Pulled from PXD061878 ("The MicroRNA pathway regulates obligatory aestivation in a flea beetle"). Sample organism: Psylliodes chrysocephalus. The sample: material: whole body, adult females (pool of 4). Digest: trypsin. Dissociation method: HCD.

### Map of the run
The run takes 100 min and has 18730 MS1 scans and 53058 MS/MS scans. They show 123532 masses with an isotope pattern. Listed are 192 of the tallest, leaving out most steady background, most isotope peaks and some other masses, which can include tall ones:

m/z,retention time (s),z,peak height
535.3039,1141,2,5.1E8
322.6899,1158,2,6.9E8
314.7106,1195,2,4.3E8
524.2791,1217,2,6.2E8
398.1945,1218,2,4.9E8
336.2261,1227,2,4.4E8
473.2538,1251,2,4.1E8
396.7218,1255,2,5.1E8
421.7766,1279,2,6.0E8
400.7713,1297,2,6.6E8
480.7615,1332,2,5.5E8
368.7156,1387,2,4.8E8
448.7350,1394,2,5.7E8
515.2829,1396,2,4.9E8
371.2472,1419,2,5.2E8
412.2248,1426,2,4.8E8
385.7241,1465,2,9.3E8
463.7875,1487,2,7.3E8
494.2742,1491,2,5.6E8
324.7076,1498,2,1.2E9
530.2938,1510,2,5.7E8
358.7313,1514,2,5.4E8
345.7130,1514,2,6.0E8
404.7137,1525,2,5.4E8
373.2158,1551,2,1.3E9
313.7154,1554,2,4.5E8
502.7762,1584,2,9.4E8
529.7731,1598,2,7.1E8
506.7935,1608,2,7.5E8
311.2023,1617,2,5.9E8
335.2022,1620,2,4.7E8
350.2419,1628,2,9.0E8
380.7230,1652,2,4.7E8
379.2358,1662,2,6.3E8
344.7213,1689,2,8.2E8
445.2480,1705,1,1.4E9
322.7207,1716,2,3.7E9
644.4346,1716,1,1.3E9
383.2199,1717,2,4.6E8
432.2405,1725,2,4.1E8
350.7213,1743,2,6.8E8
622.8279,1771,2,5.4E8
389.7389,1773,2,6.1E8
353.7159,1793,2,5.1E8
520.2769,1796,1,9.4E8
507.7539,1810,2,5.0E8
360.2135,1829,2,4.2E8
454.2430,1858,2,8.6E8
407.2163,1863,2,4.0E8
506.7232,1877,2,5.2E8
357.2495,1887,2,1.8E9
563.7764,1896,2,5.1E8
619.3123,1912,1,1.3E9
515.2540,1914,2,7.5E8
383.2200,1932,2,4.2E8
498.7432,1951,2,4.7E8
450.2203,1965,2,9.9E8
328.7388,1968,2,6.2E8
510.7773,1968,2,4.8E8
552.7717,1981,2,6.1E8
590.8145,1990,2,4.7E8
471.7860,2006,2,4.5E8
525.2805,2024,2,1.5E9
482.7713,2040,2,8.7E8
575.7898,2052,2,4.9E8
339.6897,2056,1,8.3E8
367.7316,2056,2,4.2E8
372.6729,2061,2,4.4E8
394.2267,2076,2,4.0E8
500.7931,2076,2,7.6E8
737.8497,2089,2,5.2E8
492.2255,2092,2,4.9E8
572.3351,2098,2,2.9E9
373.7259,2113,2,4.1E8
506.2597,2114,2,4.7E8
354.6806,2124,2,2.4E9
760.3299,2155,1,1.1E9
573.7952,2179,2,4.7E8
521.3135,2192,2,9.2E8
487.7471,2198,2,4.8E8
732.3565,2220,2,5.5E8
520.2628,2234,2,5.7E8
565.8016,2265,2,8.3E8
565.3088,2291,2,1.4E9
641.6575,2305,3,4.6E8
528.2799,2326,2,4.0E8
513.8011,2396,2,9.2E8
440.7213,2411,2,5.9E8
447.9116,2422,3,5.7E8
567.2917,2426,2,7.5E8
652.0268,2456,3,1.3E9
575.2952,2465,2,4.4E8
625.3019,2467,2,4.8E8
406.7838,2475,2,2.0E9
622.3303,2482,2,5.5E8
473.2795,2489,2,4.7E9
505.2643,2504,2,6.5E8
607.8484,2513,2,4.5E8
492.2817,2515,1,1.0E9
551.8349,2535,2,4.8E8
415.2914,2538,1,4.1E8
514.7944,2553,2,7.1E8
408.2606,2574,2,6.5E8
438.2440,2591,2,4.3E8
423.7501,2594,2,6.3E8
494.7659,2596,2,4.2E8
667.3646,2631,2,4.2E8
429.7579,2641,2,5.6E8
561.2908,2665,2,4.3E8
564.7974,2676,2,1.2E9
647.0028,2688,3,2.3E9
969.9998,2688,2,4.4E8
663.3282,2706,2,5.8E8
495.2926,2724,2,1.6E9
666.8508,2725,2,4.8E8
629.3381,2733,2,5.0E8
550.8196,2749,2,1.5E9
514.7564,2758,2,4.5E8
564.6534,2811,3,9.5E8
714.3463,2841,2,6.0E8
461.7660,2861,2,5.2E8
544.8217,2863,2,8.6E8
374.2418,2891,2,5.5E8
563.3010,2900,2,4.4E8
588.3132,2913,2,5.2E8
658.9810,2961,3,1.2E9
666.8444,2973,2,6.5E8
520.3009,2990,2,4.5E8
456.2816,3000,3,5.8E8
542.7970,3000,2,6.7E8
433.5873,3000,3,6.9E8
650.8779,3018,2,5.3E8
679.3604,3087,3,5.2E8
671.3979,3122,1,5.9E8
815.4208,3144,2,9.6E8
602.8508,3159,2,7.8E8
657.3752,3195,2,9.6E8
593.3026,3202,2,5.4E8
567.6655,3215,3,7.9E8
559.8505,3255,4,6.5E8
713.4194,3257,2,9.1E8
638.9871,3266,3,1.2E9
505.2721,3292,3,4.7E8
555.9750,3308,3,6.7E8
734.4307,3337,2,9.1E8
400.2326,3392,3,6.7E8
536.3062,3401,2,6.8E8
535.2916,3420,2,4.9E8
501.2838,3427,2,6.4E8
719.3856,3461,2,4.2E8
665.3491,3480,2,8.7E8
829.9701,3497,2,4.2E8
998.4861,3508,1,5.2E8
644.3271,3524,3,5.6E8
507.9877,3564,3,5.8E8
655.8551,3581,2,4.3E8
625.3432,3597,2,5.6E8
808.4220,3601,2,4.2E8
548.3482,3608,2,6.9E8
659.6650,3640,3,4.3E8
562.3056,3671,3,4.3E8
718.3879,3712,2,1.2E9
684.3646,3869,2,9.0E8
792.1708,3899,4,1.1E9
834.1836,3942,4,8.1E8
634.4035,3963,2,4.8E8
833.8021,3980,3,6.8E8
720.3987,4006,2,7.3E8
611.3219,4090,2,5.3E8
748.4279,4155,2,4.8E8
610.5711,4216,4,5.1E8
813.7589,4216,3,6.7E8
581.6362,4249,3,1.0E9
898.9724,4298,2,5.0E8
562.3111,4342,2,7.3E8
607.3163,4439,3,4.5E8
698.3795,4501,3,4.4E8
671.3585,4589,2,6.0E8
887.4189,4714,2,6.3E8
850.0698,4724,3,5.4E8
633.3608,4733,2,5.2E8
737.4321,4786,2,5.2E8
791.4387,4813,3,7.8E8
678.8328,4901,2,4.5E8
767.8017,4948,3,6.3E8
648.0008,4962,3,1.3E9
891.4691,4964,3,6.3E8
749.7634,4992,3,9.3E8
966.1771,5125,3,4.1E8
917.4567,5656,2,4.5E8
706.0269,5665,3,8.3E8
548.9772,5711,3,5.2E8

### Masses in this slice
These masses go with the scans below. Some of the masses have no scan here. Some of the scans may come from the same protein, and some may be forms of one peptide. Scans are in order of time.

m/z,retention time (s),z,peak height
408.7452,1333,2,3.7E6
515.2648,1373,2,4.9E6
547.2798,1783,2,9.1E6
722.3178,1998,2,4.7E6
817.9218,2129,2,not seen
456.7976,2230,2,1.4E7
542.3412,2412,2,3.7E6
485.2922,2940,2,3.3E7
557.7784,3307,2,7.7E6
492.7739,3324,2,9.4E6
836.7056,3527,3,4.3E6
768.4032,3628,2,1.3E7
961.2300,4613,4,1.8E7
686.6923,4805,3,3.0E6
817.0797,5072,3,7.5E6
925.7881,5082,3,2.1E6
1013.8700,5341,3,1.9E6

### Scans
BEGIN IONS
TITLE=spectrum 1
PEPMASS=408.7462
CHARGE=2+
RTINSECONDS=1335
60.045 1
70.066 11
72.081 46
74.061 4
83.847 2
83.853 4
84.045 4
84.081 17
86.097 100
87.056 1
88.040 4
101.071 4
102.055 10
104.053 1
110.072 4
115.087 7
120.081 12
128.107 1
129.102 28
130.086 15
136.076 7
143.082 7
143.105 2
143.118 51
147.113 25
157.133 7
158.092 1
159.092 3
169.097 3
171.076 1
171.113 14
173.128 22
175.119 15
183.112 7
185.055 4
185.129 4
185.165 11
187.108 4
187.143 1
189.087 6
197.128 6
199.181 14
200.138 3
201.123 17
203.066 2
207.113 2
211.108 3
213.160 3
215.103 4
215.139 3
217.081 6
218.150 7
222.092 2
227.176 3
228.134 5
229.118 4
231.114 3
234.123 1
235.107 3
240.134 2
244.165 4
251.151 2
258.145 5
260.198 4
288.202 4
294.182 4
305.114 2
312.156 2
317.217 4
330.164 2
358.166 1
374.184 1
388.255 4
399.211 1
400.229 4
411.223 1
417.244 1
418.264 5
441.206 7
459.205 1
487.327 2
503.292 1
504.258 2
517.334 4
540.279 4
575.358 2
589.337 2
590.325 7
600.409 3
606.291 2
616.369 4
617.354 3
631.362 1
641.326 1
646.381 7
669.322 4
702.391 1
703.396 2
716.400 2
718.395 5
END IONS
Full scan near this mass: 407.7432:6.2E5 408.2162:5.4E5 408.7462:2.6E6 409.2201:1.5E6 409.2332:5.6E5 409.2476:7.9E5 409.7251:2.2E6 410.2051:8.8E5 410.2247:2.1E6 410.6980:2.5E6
Peak annotations: 72.081 [imm(V)]; 74.061 [imm(T)]; 84.045 [imm(E-H2O)]; 84.081 [imm(K-NH3)]; 86.097 [imm(L/I)]; 102.055 [imm(E)]; 129.102 [y1-H2O]; 130.086 [y1-NH3]; 143.118 [a2]; 147.113 [y1]; 171.113 [b2]; 200.138 [y2-H2O]; 201.123 [y2-NH3]; 211.108 [int(EV-H2O)]; 218.150 [y2]; 229.118 [int(EV)]; 312.156 [int(EVT-H2O)]; 317.217 [y3]; 330.164 [int(EVT)]; 400.229 [prec-NH3(2+)]; 418.264 [y4]; 517.334 [y5]; 646.381 [y6]
Likeliest peptide: GLEVTVAK (confidence 0.99)
Protein: Kinesin-like protein (PSYICH_LOCUS12063, A0A9P0D776)

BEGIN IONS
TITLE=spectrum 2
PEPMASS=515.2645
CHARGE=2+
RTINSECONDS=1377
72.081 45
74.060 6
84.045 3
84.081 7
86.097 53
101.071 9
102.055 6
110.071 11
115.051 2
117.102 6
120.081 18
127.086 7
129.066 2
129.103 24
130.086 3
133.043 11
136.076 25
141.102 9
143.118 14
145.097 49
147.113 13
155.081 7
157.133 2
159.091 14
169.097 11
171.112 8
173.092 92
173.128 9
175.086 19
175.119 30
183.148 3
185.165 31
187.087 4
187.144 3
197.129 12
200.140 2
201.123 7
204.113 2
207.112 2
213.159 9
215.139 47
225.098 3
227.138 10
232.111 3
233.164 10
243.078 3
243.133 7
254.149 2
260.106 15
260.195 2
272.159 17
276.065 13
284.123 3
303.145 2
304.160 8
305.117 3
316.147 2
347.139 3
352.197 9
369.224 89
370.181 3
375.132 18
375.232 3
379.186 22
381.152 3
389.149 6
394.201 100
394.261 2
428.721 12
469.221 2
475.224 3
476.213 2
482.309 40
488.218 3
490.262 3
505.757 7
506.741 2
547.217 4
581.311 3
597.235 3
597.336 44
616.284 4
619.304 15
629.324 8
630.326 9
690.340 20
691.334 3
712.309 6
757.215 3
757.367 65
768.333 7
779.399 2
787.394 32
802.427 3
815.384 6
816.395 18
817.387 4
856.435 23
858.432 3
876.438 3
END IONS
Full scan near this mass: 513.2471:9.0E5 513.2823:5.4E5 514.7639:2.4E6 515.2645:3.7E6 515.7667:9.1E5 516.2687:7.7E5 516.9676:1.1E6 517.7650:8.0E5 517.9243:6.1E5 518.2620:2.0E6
Peak annotations: 72.081 [imm(V)]; 74.060 [a1]; 86.097 [imm(L/I)]; 133.043 [imm(C(cam))]; 143.118 [int(AV-CO)]; 145.097 [a2]; 155.081 [b2-H2O]; 171.112 [int(AV)]; 173.092 [b2]; 175.119 [y1]; 232.111 [int(VC(cam)-CO)]; 254.149 [b3-H2O]; 260.106 [int(VC(cam))]; 272.159 [b3]; 276.065 [int(C(cam)D)]; 352.197 [y3-NH3]; 369.224 [y3]; 370.181 [y6-H2O(2+)]; 375.132 [int(VC(cam)D)]; 379.186 [y6(2+)]; 389.149 [int(C(cam)DI)]; 428.721 [y7(2+)]; 482.309 [y4]; 488.218 [int(VC(cam)DI)]; 505.757 [prec-H2O(2+)]; 547.217 [b5]; 597.336 [y5]; 856.435 [y7]
Likeliest peptide: TAVC(cam)DIPPR isolated at M+1 (confidence 0.90)
Protein: Tubulin beta chain (PSYICH_LOCUS1846, A0A9P0G355)
Probably co-isolated: EIPAEDSIR (2+, m/z 515.26): 243.133 [b2]; 375.232 [y3]; 490.262 [y4]; 619.304 [y5]; 690.340 [y6]; 787.394 [y7]

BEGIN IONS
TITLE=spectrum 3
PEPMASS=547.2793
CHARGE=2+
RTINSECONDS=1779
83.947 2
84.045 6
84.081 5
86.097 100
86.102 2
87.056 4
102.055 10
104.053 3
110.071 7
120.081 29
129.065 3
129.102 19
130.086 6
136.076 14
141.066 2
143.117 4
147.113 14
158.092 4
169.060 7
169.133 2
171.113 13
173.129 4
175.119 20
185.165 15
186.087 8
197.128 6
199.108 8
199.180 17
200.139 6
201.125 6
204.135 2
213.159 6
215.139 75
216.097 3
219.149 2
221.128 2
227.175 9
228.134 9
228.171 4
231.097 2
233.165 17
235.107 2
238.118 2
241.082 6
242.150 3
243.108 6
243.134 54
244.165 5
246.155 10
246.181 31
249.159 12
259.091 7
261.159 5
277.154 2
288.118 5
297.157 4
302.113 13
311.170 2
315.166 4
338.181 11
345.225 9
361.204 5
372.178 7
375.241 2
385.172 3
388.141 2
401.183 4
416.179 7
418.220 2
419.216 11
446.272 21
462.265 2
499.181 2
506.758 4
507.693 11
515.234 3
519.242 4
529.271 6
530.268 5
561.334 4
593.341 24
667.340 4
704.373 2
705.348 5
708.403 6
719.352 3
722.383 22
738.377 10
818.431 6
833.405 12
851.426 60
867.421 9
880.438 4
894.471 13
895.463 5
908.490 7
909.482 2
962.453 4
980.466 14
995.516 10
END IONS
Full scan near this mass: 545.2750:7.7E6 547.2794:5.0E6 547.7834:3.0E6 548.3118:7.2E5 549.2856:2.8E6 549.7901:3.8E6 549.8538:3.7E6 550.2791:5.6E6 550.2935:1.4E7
Peak annotations: 84.045 [imm(E-H2O)]; 86.097 [imm(L/I)]; 102.055 [imm(E)]; 120.081 [imm(F)]; 143.117 [int(VA-CO)]; 158.092 [y1-NH3]; 171.113 [int(VA)]; 173.129 [int(TV-CO)]; 175.119 [y1]; 201.125 [int(TV)]; 215.139 [a2]; 231.097 [int(EE-CO)]; 241.082 [int(EE-H2O)]; 243.134 [b2]; 246.155 [y2]; 259.091 [int(EE)]; 345.225 [y3]; 372.178 [b3]; 446.272 [y4]; 593.341 [y5]; 704.373 [y6-H2O]; 722.383 [y6]; 851.426 [y7]; 962.453 [y8-H2O]; 980.466 [y8]
Likeliest peptide: LEEEFTVAR (confidence 0.99)
Protein: Kinesin-like protein (PSYICH_LOCUS12063, A0A9P0D776)

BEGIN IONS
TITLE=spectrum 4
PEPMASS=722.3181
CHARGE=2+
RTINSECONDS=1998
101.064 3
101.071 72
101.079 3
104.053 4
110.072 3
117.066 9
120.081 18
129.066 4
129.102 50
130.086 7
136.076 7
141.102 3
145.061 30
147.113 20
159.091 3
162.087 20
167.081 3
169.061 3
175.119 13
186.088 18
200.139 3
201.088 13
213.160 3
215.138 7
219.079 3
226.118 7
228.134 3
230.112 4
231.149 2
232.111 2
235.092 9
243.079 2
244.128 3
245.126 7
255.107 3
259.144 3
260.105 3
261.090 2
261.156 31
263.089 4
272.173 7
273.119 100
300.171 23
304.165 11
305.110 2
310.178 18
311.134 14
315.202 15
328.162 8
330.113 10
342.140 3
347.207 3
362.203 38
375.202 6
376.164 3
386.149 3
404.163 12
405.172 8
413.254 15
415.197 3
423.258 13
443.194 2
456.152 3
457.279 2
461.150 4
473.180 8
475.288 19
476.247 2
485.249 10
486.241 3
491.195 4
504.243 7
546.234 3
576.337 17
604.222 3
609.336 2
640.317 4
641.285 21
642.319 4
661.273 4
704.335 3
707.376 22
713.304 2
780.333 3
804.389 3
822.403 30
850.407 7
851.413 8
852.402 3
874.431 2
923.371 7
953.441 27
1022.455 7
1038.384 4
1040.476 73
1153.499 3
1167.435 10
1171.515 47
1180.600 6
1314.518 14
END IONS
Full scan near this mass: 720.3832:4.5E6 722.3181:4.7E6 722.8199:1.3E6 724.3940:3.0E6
Peak annotations: 101.071 [imm(Q)]; 104.053 [imm(M)]; 117.066 [a2]; 129.102 [y1-H2O]; 130.086 [y1-NH3]; 145.061 [b2]; 147.113 [y1]; 186.088 [int(GQ)]; 215.138 [int(TL)]; 219.079 [int(MS)]; 232.111 [int(QM-CO)]; 244.128 [y2-NH3]; 245.126 [a3]; 255.107 [b3-H2O]; 260.105 [int(QM)]; 261.156 [y2]; 273.119 [b3]; 362.203 [y3]; 376.164 [a4]; 386.149 [b4-H2O]; 404.163 [b4]; 457.279 [y4-H2O]; 473.180 [b5-H2O]; 475.288 [y4]; 491.195 [b5]; 576.337 [y5]; 604.222 [b6-H2O]; 641.285 [y11-H2O(2+)]; 707.376 [y6]; 804.389 [y7-H2O]; 822.403 [y7]; 953.441 [y8]; 1040.476 [y9]; 1153.499 [y10-H2O]; 1171.515 [y10]
Likeliest peptide: SGQMSMDMTLTNK (confidence 0.99)
Protein: AP complex subunit beta (PSYICH_LOCUS10008, A0A9P0D5F0)

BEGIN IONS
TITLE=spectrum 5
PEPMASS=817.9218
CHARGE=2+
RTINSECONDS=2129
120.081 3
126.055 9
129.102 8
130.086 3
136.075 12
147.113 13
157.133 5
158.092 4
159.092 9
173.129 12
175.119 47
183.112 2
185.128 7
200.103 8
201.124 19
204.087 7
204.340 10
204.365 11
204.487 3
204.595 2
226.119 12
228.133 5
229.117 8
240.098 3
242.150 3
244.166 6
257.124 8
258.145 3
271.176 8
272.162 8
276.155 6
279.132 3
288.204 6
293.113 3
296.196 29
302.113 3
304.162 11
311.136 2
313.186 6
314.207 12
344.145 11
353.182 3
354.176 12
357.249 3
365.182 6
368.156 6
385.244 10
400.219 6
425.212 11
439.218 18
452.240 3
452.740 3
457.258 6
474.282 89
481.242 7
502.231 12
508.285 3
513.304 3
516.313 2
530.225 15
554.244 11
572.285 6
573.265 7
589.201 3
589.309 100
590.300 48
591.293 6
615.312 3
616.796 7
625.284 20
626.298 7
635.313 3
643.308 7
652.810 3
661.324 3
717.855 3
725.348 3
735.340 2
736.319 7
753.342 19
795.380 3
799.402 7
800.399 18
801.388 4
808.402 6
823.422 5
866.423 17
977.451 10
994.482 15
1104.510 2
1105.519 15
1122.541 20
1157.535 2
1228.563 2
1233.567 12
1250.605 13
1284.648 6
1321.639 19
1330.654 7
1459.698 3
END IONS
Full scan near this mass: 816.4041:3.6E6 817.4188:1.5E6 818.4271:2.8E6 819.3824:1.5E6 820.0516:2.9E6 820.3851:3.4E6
Peak annotations: 129.102 [y1-H2O]; 130.086 [y1-NH3]; 136.075 [imm(Y)]; 147.113 [y1]; 173.129 [a2]; 183.112 [b2-H2O]; 201.124 [b2]; 258.145 [y2-H2O]; 272.162 [int(SLA)]; 276.155 [y2]; 296.196 [b3-H2O]; 313.186 [int(LAQ)]; 314.207 [b3]; 357.249 [a4]; 385.244 [b4]; 400.219 [int(SLAQ)]; 439.218 [y3]; 513.304 [b5]; 554.244 [y4]; 616.796 [y10-H2O(2+)]; 625.284 [y5]; 652.810 [y11-NH3(2+)]; 661.324 [y11(2+)]; 736.319 [y6-NH3]; 753.342 [y6]; 866.423 [y7]; 977.451 [y8-NH3]; 994.482 [y8]; 1105.519 [y9-NH3]; 1122.541 [y9]; 1233.567 [y10-NH3]; 1250.605 [y10]; 1321.639 [y11]
Likeliest peptide: LSLAQQQLQADYEK (confidence 0.99)
Protein: Kinesin-like protein (PSYICH_LOCUS12063, A0A9P0D776)

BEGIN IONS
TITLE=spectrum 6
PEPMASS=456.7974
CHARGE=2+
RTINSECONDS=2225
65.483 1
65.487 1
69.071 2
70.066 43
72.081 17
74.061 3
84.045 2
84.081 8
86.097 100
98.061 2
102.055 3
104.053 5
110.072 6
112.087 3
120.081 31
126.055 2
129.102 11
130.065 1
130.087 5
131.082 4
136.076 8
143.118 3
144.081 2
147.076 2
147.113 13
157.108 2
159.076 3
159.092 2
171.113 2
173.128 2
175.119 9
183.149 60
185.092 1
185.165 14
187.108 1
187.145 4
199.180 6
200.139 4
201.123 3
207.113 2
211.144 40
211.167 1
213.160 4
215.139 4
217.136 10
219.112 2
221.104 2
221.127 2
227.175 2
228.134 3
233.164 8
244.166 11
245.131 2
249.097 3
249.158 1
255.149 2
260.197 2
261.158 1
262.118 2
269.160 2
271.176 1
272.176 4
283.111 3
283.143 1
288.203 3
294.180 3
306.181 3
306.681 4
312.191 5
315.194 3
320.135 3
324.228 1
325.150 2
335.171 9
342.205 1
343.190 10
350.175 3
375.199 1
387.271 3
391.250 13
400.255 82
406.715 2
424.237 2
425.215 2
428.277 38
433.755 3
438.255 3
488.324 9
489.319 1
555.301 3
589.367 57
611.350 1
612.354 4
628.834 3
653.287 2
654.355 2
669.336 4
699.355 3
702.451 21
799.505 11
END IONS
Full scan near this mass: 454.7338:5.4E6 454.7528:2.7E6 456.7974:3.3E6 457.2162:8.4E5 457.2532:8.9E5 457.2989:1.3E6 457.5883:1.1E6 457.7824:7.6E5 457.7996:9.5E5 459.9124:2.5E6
Peak annotations: 70.066 [imm(P)]; 72.081 [imm(V)]; 74.061 [imm(T)]; 86.097 [imm(L/I)]; 112.087 [imm(R-NH3)]; 157.108 [y1-H2O]; 173.128 [int(TV-CO)]; 175.119 [y1]; 183.149 [a2]; 185.165 [int(VL-CO)]; 187.145 [int(IT-CO)]; 201.123 [int(TV)]; 211.144 [b2]; 213.160 [int(VL)]; 215.139 [int(IT)]; 271.176 [y2-NH3]; 288.203 [y2]; 294.180 [int(PIT-H2O)]; 312.191 [int(PIT)]; 324.228 [b3]; 387.271 [y3]; 391.250 [y7-H2O(2+)]; 400.255 [y7(2+)]; 488.324 [y4]; 589.367 [y5]; 702.451 [y6]; 799.505 [y7]
Likeliest peptide: IPITTVLR (confidence 0.99)
Protein: FACT complex subunit SSRP1 (PSYICH_LOCUS5104, A0A9P0CPI6)

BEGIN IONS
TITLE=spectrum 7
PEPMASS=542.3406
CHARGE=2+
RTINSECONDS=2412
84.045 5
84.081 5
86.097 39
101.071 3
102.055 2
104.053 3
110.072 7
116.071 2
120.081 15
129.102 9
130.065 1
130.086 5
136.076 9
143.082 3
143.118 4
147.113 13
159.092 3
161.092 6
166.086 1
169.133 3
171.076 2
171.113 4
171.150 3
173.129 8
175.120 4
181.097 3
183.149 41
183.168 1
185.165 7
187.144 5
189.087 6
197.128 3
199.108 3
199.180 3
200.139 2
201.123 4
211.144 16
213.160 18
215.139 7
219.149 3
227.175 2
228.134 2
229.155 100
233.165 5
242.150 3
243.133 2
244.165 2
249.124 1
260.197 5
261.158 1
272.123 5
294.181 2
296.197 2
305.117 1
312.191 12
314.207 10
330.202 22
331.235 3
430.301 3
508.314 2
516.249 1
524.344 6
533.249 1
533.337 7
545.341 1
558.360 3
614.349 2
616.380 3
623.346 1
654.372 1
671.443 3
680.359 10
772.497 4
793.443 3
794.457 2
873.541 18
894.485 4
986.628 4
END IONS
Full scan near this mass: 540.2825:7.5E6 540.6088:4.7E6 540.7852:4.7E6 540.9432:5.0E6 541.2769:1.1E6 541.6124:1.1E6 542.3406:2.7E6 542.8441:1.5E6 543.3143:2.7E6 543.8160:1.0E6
Peak annotations: 84.045 [imm(Q-NH3)]; 84.081 [imm(K-NH3)]; 86.097 [imm(L/I)]; 101.071 [imm(Q)]; 129.102 [y1-H2O]; 130.086 [y1-NH3]; 147.113 [y1]; 183.149 [a2]; 211.144 [b2]; 260.197 [y2]; 294.181 [b3-H2O]; 312.191 [b3]; 314.207 [y3-NH3]; 331.235 [y3]; 430.301 [y4]; 508.314 [b5-H2O]; 533.337 [prec-H2O(2+)]; 558.360 [y5]; 671.443 [y6]; 772.497 [y7]; 873.541 [y8]; 986.628 [y9]
Likeliest peptide: PLTTLQVAIK (confidence 0.99)
Protein: AP complex subunit beta (PSYICH_LOCUS10008, A0A9P0D5F0)

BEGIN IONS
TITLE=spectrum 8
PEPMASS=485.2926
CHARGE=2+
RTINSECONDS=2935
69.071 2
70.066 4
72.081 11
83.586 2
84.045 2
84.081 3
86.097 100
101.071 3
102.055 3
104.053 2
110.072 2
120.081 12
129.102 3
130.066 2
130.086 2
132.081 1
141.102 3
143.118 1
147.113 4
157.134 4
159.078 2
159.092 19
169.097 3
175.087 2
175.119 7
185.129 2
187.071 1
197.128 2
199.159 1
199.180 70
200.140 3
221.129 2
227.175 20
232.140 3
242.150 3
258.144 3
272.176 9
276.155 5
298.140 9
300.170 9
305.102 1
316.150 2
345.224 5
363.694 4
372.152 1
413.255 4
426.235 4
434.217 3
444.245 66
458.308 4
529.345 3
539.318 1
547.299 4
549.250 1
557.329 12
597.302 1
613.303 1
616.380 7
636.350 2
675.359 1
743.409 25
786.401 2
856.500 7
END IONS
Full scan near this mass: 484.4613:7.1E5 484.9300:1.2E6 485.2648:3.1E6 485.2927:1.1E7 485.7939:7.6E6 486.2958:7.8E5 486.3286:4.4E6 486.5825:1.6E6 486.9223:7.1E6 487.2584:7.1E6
Peak annotations: 70.066 [imm(P)]; 84.045 [imm(E-H2O)]; 84.081 [imm(K-NH3)]; 86.097 [imm(L/I)]; 102.055 [imm(E)]; 129.102 [y1-H2O]; 130.086 [y1-NH3]; 141.102 [int(PA-CO)]; 147.113 [y1]; 159.092 [imm(W)]; 169.097 [int(PA)]; 199.180 [a2]; 227.175 [b2]; 258.144 [y2-H2O]; 272.176 [int(LW-CO)]; 276.155 [y2]; 298.140 [int(PAE)]; 300.170 [int(LW)]; 363.694 [y6-NH3(2+)]; 413.255 [b3]; 426.235 [y4-H2O]; 444.245 [y4]; 539.318 [y5-H2O]; 557.329 [y5]; 743.409 [y6]; 856.500 [y7]
Likeliest peptide: ILWLPAEK (confidence 0.99)
Protein: AP complex subunit beta (PSYICH_LOCUS10008, A0A9P0D5F0)

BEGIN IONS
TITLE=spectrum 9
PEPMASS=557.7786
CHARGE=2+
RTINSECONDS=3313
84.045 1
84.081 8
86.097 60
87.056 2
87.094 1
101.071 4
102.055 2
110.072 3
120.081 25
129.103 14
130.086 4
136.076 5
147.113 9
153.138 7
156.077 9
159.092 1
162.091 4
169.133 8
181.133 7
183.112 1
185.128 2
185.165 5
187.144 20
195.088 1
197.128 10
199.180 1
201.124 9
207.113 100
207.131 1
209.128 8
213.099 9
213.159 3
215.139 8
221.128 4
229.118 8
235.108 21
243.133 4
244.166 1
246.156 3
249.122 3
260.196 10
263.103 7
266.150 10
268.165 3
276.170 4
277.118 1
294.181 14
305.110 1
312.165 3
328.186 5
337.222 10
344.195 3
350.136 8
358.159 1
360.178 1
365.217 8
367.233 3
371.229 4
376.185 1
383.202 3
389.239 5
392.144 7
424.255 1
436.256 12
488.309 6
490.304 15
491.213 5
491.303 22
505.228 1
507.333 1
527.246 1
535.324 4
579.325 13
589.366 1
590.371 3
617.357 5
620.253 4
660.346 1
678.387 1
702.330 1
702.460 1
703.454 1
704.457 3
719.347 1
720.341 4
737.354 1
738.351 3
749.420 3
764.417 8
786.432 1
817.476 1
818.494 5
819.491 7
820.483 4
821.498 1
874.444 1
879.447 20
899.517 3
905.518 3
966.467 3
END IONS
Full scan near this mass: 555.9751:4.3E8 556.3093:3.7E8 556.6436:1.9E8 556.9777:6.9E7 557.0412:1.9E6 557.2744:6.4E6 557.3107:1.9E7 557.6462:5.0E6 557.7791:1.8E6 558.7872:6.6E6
Peak annotations: 84.045 [imm(E-H2O)]; 84.081 [imm(K-NH3)]; 86.097 [imm(L/I)]; 102.055 [imm(E)]; 120.081 [imm(F)]; 129.103 [y1-H2O]; 130.086 [y1-NH3]; 147.113 [y1]; 201.124 [int(EV-CO)]; 207.113 [a2]; 215.139 [int(EL-CO)]; 229.118 [int(EV)]; 235.108 [b2]; 243.133 [int(EL)]; 249.122 [int(FE-CO)]; 260.196 [y2]; 263.103 [int(FD)]; 277.118 [int(FE)]; 350.136 [b3]; 358.159 [int(EVE)]; 371.229 [y3-H2O]; 376.185 [int(FEV)]; 389.239 [y3]; 392.144 [int(DFE)]; 488.309 [y4]; 491.213 [int(DFEV)]; 505.228 [int(FEVE)]; 617.357 [y5]; 764.417 [y6]; 879.447 [y7]
Likeliest peptide: SFDFEVELK isolated at M+1 (confidence 0.99)
Protein: FACT complex subunit SSRP1 (PSYICH_LOCUS5104, A0A9P0CPI6)

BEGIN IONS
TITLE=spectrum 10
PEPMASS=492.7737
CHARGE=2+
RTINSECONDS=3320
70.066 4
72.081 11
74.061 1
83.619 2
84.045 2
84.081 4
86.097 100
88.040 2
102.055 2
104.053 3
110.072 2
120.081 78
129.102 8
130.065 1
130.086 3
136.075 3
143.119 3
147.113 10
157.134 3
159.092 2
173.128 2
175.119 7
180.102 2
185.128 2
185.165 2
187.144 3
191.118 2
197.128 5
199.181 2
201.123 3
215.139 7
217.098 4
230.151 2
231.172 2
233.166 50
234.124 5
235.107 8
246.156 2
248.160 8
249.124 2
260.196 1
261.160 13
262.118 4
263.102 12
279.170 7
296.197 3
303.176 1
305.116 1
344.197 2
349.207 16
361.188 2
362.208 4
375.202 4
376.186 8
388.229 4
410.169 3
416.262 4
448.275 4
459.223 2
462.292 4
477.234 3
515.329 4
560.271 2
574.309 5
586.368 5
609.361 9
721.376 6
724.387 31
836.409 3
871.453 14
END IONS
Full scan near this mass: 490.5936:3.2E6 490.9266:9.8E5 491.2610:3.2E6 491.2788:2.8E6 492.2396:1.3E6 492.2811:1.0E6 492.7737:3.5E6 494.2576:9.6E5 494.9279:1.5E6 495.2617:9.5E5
Peak annotations: 74.061 [imm(T)]; 84.081 [imm(K-NH3)]; 86.097 [imm(L/I)]; 88.040 [imm(D)]; 120.081 [imm(F)]; 129.102 [y1-H2O]; 130.086 [y1-NH3]; 147.113 [y1]; 187.144 [int(IT-CO)]; 197.128 [int(IT-H2O)]; 215.139 [int(IT)]; 230.151 [y2-H2O]; 233.166 [a2]; 235.107 [int(FD-CO)]; 248.160 [y2]; 261.160 [b2]; 263.102 [int(FD)]; 344.197 [int(FIT-H2O)]; 349.207 [y3]; 362.208 [int(FIT)]; 376.186 [b3]; 410.169 [int(FDF)]; 462.292 [y4]; 477.234 [int(DFIT)]; 609.361 [y5]; 724.387 [y6]; 871.453 [y7]
Likeliest peptide: LFDFITTK (confidence 0.99)
Protein: FACT complex subunit SSRP1 (PSYICH_LOCUS5104, A0A9P0CPI6)

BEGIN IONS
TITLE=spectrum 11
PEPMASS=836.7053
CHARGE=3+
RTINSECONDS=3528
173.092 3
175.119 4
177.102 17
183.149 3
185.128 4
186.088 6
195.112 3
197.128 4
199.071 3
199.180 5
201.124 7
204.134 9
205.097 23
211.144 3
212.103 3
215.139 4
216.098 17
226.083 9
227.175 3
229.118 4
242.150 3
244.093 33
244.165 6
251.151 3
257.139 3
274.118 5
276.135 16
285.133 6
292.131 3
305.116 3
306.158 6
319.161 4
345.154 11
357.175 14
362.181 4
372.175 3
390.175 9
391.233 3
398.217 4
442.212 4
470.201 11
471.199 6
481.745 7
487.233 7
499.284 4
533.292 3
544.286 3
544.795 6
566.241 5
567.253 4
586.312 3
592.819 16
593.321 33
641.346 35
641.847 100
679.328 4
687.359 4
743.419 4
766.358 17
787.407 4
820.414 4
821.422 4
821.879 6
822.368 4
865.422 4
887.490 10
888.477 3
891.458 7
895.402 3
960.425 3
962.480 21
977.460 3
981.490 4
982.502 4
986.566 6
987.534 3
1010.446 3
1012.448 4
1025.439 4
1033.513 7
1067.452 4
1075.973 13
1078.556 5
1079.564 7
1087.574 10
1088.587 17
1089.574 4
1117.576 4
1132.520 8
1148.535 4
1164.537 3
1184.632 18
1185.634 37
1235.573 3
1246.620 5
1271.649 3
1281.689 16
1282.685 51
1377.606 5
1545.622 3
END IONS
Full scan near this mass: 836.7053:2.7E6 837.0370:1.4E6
Peak annotations: 175.119 [y1]; 216.098 [a2]; 226.083 [b2-H2O]; 244.093 [b2]; 306.158 [y2]; 357.175 [b3]; 481.745 [y8(2+)]; 566.241 [y4]; 679.328 [y5]; 766.358 [y6]; 821.879 [y14(2+)]; 865.422 [y7]; 895.402 [y15(2+)]; 962.480 [y8]; 1025.439 [y17(2+)]; 1033.513 [y9]; 1067.452 [y18-NH3(2+)]; 1075.973 [y18(2+)]; 1132.520 [y19(2+)]; 1148.535 [y10]; 1377.606 [y12]; 1545.622 [b13]
Likeliest peptide: NEITMEFHQNDDAPVSLMEMR isolated at M+1 (confidence 0.99)
Protein: FACT complex subunit SSRP1 (PSYICH_LOCUS5104, A0A9P0CPI6)

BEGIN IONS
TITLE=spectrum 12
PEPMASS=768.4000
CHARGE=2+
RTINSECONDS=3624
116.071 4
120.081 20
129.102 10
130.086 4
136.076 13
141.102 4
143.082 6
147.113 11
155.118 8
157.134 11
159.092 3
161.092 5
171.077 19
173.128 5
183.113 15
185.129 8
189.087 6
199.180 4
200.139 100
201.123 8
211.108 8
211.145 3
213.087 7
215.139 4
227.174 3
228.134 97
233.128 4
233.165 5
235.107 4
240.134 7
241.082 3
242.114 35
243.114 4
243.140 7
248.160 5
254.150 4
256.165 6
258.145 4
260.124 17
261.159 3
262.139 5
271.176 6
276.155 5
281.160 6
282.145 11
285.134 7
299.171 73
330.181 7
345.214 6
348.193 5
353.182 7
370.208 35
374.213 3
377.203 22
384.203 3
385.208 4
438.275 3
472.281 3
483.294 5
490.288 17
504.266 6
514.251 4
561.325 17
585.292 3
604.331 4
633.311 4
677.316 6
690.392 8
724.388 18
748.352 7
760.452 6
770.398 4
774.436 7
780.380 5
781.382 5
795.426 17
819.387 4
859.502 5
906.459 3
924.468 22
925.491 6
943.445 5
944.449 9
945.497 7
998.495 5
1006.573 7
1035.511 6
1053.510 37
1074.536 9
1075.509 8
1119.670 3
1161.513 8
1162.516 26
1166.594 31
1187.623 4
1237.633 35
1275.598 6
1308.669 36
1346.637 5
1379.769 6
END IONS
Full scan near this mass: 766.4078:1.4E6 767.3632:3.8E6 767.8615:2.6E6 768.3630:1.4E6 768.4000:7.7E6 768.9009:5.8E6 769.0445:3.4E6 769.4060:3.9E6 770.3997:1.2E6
Peak annotations: 120.081 [imm(F)]; 129.102 [y1-H2O]; 130.086 [y1-NH3]; 147.113 [y1]; 173.128 [a2]; 183.113 [b2-H2O]; 201.123 [b2]; 248.160 [y2]; 330.181 [b3-H2O]; 348.193 [b3]; 472.281 [y4-NH3]; 604.331 [y5]; 819.387 [b7]
Likeliest peptide: ISFLENN(deam)LDQLTK (confidence 0.20) / ISFLEN(deam)NLDQLTK (confidence 0.15) / ISFLENNLDQLTK isolated at M+1 (confidence 0.15) / ISFLENNLDQ(deam)LTK (confidence 0.05)
Protein: Kinesin-like protein (PSYICH_LOCUS12063, A0A9P0D776), if the peptide is right

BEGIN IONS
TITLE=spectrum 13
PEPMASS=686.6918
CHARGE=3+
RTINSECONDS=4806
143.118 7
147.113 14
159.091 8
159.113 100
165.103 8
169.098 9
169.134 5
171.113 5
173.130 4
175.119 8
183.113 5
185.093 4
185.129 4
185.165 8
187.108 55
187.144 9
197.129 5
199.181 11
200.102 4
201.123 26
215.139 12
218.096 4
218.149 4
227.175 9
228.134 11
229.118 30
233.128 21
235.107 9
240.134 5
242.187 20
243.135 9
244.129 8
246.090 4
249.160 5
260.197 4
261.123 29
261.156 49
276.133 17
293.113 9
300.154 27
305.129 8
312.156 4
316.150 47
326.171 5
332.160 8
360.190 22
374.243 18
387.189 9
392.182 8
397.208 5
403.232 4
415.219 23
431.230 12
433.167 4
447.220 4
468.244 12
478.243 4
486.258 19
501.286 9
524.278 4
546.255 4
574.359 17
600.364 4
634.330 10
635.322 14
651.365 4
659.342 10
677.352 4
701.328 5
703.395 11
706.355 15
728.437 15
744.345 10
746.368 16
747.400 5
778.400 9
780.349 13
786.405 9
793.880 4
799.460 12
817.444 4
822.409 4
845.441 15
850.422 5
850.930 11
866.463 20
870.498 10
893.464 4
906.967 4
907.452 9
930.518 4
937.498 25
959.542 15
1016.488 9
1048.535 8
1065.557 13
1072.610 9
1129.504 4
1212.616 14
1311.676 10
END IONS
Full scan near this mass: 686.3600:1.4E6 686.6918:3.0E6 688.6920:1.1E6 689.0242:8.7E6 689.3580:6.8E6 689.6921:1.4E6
Peak annotations: 143.118 [int(VA-CO)]; 159.113 [a2]; 169.098 [b2-H2O]; 171.113 [int(VA)]; 173.130 [int(SI-CO)]; 183.113 [int(SI-H2O)]; 187.108 [b2]; 199.181 [int(IL-CO)]; 200.102 [int(QA)]; 201.123 [int(SI)]; 227.175 [int(IL)]; 229.118 [int(VE)]; 233.128 [int(PY-CO)]; 235.107 [int(AY)]; 242.187 [int(LK)]; 244.129 [y2-NH3]; 261.123 [int(PY)]; 261.156 [y2]; 276.133 [int(FQ)]; 293.113 [int(YE)]; 300.154 [int(EVA)]; 316.150 [b3]; 332.160 [int(APY)]; 360.190 [int(PYV)]; 374.243 [y3]; 397.208 [b4-H2O]; 415.219 [b4]; 431.230 [int(VAPY)]; 468.244 [b5-H2O]; 486.258 [b5]; 524.278 [y9-H2O(2+)]; 574.359 [y5]; 635.322 [int(PYVFQ)]; 703.395 [y6]; 706.355 [int(PYVFQA)]; 746.368 [b7]; 786.405 [y13(2+)]; 817.444 [a8]; 845.441 [b8]; 866.463 [y7]; 937.498 [y8]; 1048.535 [y9-NH3]; 1065.557 [y9]; 1212.616 [y10]; 1311.676 [y11]
Likeliest peptide: SVEVAPYVFQAYESILKN isolated at M+1 (confidence 0.99)
Protein: AP complex subunit beta (PSYICH_LOCUS10008, A0A9P0D5F0)

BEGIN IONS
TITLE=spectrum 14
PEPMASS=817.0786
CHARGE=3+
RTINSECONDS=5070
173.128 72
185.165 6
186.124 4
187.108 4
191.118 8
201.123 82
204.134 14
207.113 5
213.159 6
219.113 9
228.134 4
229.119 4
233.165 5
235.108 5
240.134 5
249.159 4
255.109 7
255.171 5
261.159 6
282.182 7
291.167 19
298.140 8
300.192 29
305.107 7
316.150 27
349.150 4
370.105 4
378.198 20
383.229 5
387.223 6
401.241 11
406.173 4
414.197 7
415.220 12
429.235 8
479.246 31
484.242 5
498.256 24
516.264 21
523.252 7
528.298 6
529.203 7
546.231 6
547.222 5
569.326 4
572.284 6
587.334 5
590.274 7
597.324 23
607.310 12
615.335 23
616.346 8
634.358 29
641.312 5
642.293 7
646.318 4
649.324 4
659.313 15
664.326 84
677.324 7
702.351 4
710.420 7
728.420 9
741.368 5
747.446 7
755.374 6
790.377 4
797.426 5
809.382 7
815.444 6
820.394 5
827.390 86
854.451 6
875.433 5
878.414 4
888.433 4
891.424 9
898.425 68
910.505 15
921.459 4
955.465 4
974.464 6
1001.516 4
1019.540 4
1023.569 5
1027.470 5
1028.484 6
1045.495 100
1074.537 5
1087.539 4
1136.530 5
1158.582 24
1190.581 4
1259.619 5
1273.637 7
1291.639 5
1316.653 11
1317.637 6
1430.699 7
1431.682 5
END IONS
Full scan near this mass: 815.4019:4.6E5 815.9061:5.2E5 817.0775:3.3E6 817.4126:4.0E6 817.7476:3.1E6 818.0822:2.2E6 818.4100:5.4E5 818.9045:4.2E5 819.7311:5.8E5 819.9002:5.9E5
Peak annotations: 173.128 [a2]; 185.165 [int(IV-CO)]; 186.124 [y2-H2O]; 187.108 [y2-NH3]; 191.118 [int(FA-CO)]; 201.123 [b2]; 204.134 [y2]; 207.113 [int(AY-CO)]; 213.159 [int(IV)]; 219.113 [int(FA)]; 233.165 [int(IF-CO)]; 235.108 [int(AY)]; 261.159 [int(IF)]; 282.182 [b3-H2O]; 291.167 [y3]; 298.140 [int(VTD-H2O)]; 300.192 [b3]; 316.150 [int(VTD)]; 349.150 [int(YGQ)]; 378.198 [y4]; 383.229 [b4-H2O]; 401.241 [b4]; 406.173 [int(SGFN)]; 414.197 [y8(2+)]; 415.220 [int(VTDV)]; 429.235 [int(IVTD)]; 479.246 [y5]; 498.256 [b5-H2O]; 516.264 [b5]; 523.252 [y10(2+)]; 590.274 [y6-NH3]; 597.324 [b6-H2O]; 607.310 [y6]; 615.335 [b6]; 646.318 [y7-H2O]; 664.326 [y7]; 728.420 [b7]; 809.382 [y8-H2O]; 815.444 [b8]; 827.390 [y8]; 898.425 [y9]; 1019.540 [b10]; 1045.495 [y10]; 1158.582 [y11]; 1259.619 [y12]; 1273.637 [b13-H2O]; 1316.653 [y13]; 1430.699 [y14]
Likeliest peptide: SIVTDVLSGFNGTIFAYGQTSSGK (confidence 0.99)
Protein: Kinesin-like protein (PSYICH_LOCUS12063, A0A9P0D776)

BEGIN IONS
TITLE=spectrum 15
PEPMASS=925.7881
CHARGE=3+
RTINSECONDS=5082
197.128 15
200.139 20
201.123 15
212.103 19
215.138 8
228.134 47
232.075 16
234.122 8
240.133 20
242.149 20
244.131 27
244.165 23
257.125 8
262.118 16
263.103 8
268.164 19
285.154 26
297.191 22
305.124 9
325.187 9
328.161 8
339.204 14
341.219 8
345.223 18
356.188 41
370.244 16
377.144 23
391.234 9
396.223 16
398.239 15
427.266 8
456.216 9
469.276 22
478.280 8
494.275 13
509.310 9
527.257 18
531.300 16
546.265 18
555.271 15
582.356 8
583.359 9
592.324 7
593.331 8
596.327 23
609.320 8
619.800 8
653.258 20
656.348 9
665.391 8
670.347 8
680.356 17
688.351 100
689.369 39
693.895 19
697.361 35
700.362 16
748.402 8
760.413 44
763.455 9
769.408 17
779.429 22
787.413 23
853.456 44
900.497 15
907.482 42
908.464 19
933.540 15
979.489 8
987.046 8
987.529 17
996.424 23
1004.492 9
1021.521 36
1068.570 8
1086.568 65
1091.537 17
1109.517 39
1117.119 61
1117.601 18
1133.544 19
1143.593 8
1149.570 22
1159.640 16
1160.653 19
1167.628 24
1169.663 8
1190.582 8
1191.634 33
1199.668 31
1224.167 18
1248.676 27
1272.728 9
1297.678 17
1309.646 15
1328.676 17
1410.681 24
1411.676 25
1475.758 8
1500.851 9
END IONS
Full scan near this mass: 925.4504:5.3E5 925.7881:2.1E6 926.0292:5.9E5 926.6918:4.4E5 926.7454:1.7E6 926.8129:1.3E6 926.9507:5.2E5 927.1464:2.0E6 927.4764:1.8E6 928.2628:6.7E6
Peak annotations: 200.139 [a2]; 228.134 [b2]; 345.223 [y3]; 356.188 [b3]; 469.276 [b4]; 531.300 [y4]; 582.356 [b5]; 583.359 [b5+i]; 689.369 [y6]; 760.413 [y7]; 907.482 [y8]; 1004.492 [y9-NH3]; 1021.521 [y9]; 1133.544 [b10]; 1149.570 [y10]; 1410.681 [y12]; 1411.676 [y12+i]
Likeliest peptide: VQQILSSDFDMVNFQNFAGTWGIR isolated at M+2 (confidence 0.98)
Protein: FACT complex subunit SSRP1 (PSYICH_LOCUS5104, A0A9P0CPI6)

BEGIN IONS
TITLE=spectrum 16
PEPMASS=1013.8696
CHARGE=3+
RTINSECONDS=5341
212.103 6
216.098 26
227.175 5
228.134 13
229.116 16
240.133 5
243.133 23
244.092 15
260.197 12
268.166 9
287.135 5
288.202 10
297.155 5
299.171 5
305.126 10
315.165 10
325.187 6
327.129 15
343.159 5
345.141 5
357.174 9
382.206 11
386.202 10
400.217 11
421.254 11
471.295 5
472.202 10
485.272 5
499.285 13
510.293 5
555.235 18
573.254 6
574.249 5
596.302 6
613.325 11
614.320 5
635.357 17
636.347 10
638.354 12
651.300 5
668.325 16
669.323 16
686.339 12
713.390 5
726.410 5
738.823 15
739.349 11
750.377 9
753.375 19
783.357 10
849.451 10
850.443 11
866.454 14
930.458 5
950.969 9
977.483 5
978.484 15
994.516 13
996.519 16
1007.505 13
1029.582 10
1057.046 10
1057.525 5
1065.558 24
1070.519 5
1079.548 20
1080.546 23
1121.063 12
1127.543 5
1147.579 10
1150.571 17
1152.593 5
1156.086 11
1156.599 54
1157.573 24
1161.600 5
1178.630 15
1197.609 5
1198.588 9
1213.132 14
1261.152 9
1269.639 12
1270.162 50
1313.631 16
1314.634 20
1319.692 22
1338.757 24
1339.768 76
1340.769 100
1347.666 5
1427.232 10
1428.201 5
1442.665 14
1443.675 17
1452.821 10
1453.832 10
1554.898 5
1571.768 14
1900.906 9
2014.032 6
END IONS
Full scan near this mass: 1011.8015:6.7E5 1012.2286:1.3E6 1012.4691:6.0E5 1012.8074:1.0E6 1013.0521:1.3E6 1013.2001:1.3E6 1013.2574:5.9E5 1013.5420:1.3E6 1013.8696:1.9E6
Peak annotations: 287.135 [int(ASQ)]; 297.155 [int(SQV-H2O)]; 299.171 [int(NIA)]; 315.165 [int(SQV)]; 382.206 [b4-H2O]; 386.202 [int(ASQV)]; 400.217 [b4]; 421.254 [y3]; 499.285 [b5]; 596.302 [b6-NH3]; 613.325 [b6]; 635.357 [y5]; 726.410 [b7]; 750.377 [y6]; 849.451 [y7]; 978.484 [y8]; 1007.505 [prec-NH3(3+)]; 1079.548 [y9]; 1080.546 [y9+i]; 1121.063 [y19(2+)]; 1147.579 [y20-H2O(2+)]; 1150.571 [y10]; 1156.599 [y20(2+)]; 1213.132 [y21(2+)]; 1261.152 [y22-H2O(2+)]; 1270.162 [y22(2+)]; 1313.631 [y11]; 1314.634 [y11+i]; 1319.692 [y23(2+)]; 1427.232 [y25(2+)]; 1442.665 [y12]; 1443.675 [y12+i]
Likeliest peptide: LASQVNIAQ(deam)VLSELKEYATEVDVDFVR isolated at M+2 (confidence 0.80) / LASQVNIAQVLSELKEYATEVDVDFVR isolated at M+3 (confidence 0.05)
Either deamidation, or the instrument picked a heavier isotope.
Protein: AP complex subunit beta (PSYICH_LOCUS10008, A0A9P0D5F0)

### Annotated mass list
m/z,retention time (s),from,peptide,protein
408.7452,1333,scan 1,GLEVTVAK,Kinesin-like protein (A0A9P0D776)
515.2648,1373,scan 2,TAVC(cam)DIPPR isolated at M+1,Tubulin beta chain (A0A9P0G355)
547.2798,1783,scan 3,LEEEFTVAR,Kinesin-like protein (A0A9P0D776)
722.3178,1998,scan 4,SGQMSMDMTLTNK,AP complex subunit beta (A0A9P0D5F0)
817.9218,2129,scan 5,LSLAQQQLQADYEK,Kinesin-like protein (A0A9P0D776)
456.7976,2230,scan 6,IPITTVLR,FACT complex subunit SSRP1 (A0A9P0CPI6)
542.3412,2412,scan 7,PLTTLQVAIK,AP complex subunit beta (A0A9P0D5F0)
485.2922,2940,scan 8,ILWLPAEK,AP complex subunit beta (A0A9P0D5F0)
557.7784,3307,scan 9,SFDFEVELK isolated at M+1,FACT complex subunit SSRP1 (A0A9P0CPI6)
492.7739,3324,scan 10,LFDFITTK,FACT complex subunit SSRP1 (A0A9P0CPI6)
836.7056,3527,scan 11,NEITMEFHQNDDAPVSLMEMR isolated at M+1,FACT complex subunit SSRP1 (A0A9P0CPI6)
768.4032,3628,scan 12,ISFLENN(deam)LDQLTK (only a guess),"Kinesin-like protein (A0A9P0D776), if the peptide is right"
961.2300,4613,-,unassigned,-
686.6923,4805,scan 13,SVEVAPYVFQAYESILKN isolated at M+1,AP complex subunit beta (A0A9P0D5F0)
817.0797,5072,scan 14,SIVTDVLSGFNGTIFAYGQTSSGK,Kinesin-like protein (A0A9P0D776)
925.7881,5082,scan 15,VQQILSSDFDMVNFQNFAGTWGIR isolated at M+2,FACT complex subunit SSRP1 (A0A9P0CPI6)
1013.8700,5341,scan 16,LASQVNIAQ(deam)VLSELKEYATEVDVDFVR isolated at M+2 (uncertain),AP complex subunit beta (A0A9P0D5F0)

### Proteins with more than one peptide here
- Scans 1, 3, 5 and 14: 4 peptides of Kinesin-like protein (PSYICH_LOCUS12063, A0A9P0D776). These scans cover residues 75-98, 608-616, 762-775 and 806-813 of its 983 residues. Scan 12 may belong here too.
- Scans 4, 7, 8, 13 and 16: 5 peptides of AP complex subunit beta (PSYICH_LOCUS10008, A0A9P0D5F0). These scans cover residues 346-372, 697-704, 718-730, 783-792 and 904-921 of its 921 residues.
- Scans 6, 9, 10, 11 and 15: 5 peptides of FACT complex subunit SSRP1 (PSYICH_LOCUS5104, A0A9P0CPI6). These scans cover residues 39-62, 143-163, 234-241, 388-396 and 414-421 of its 871 residues.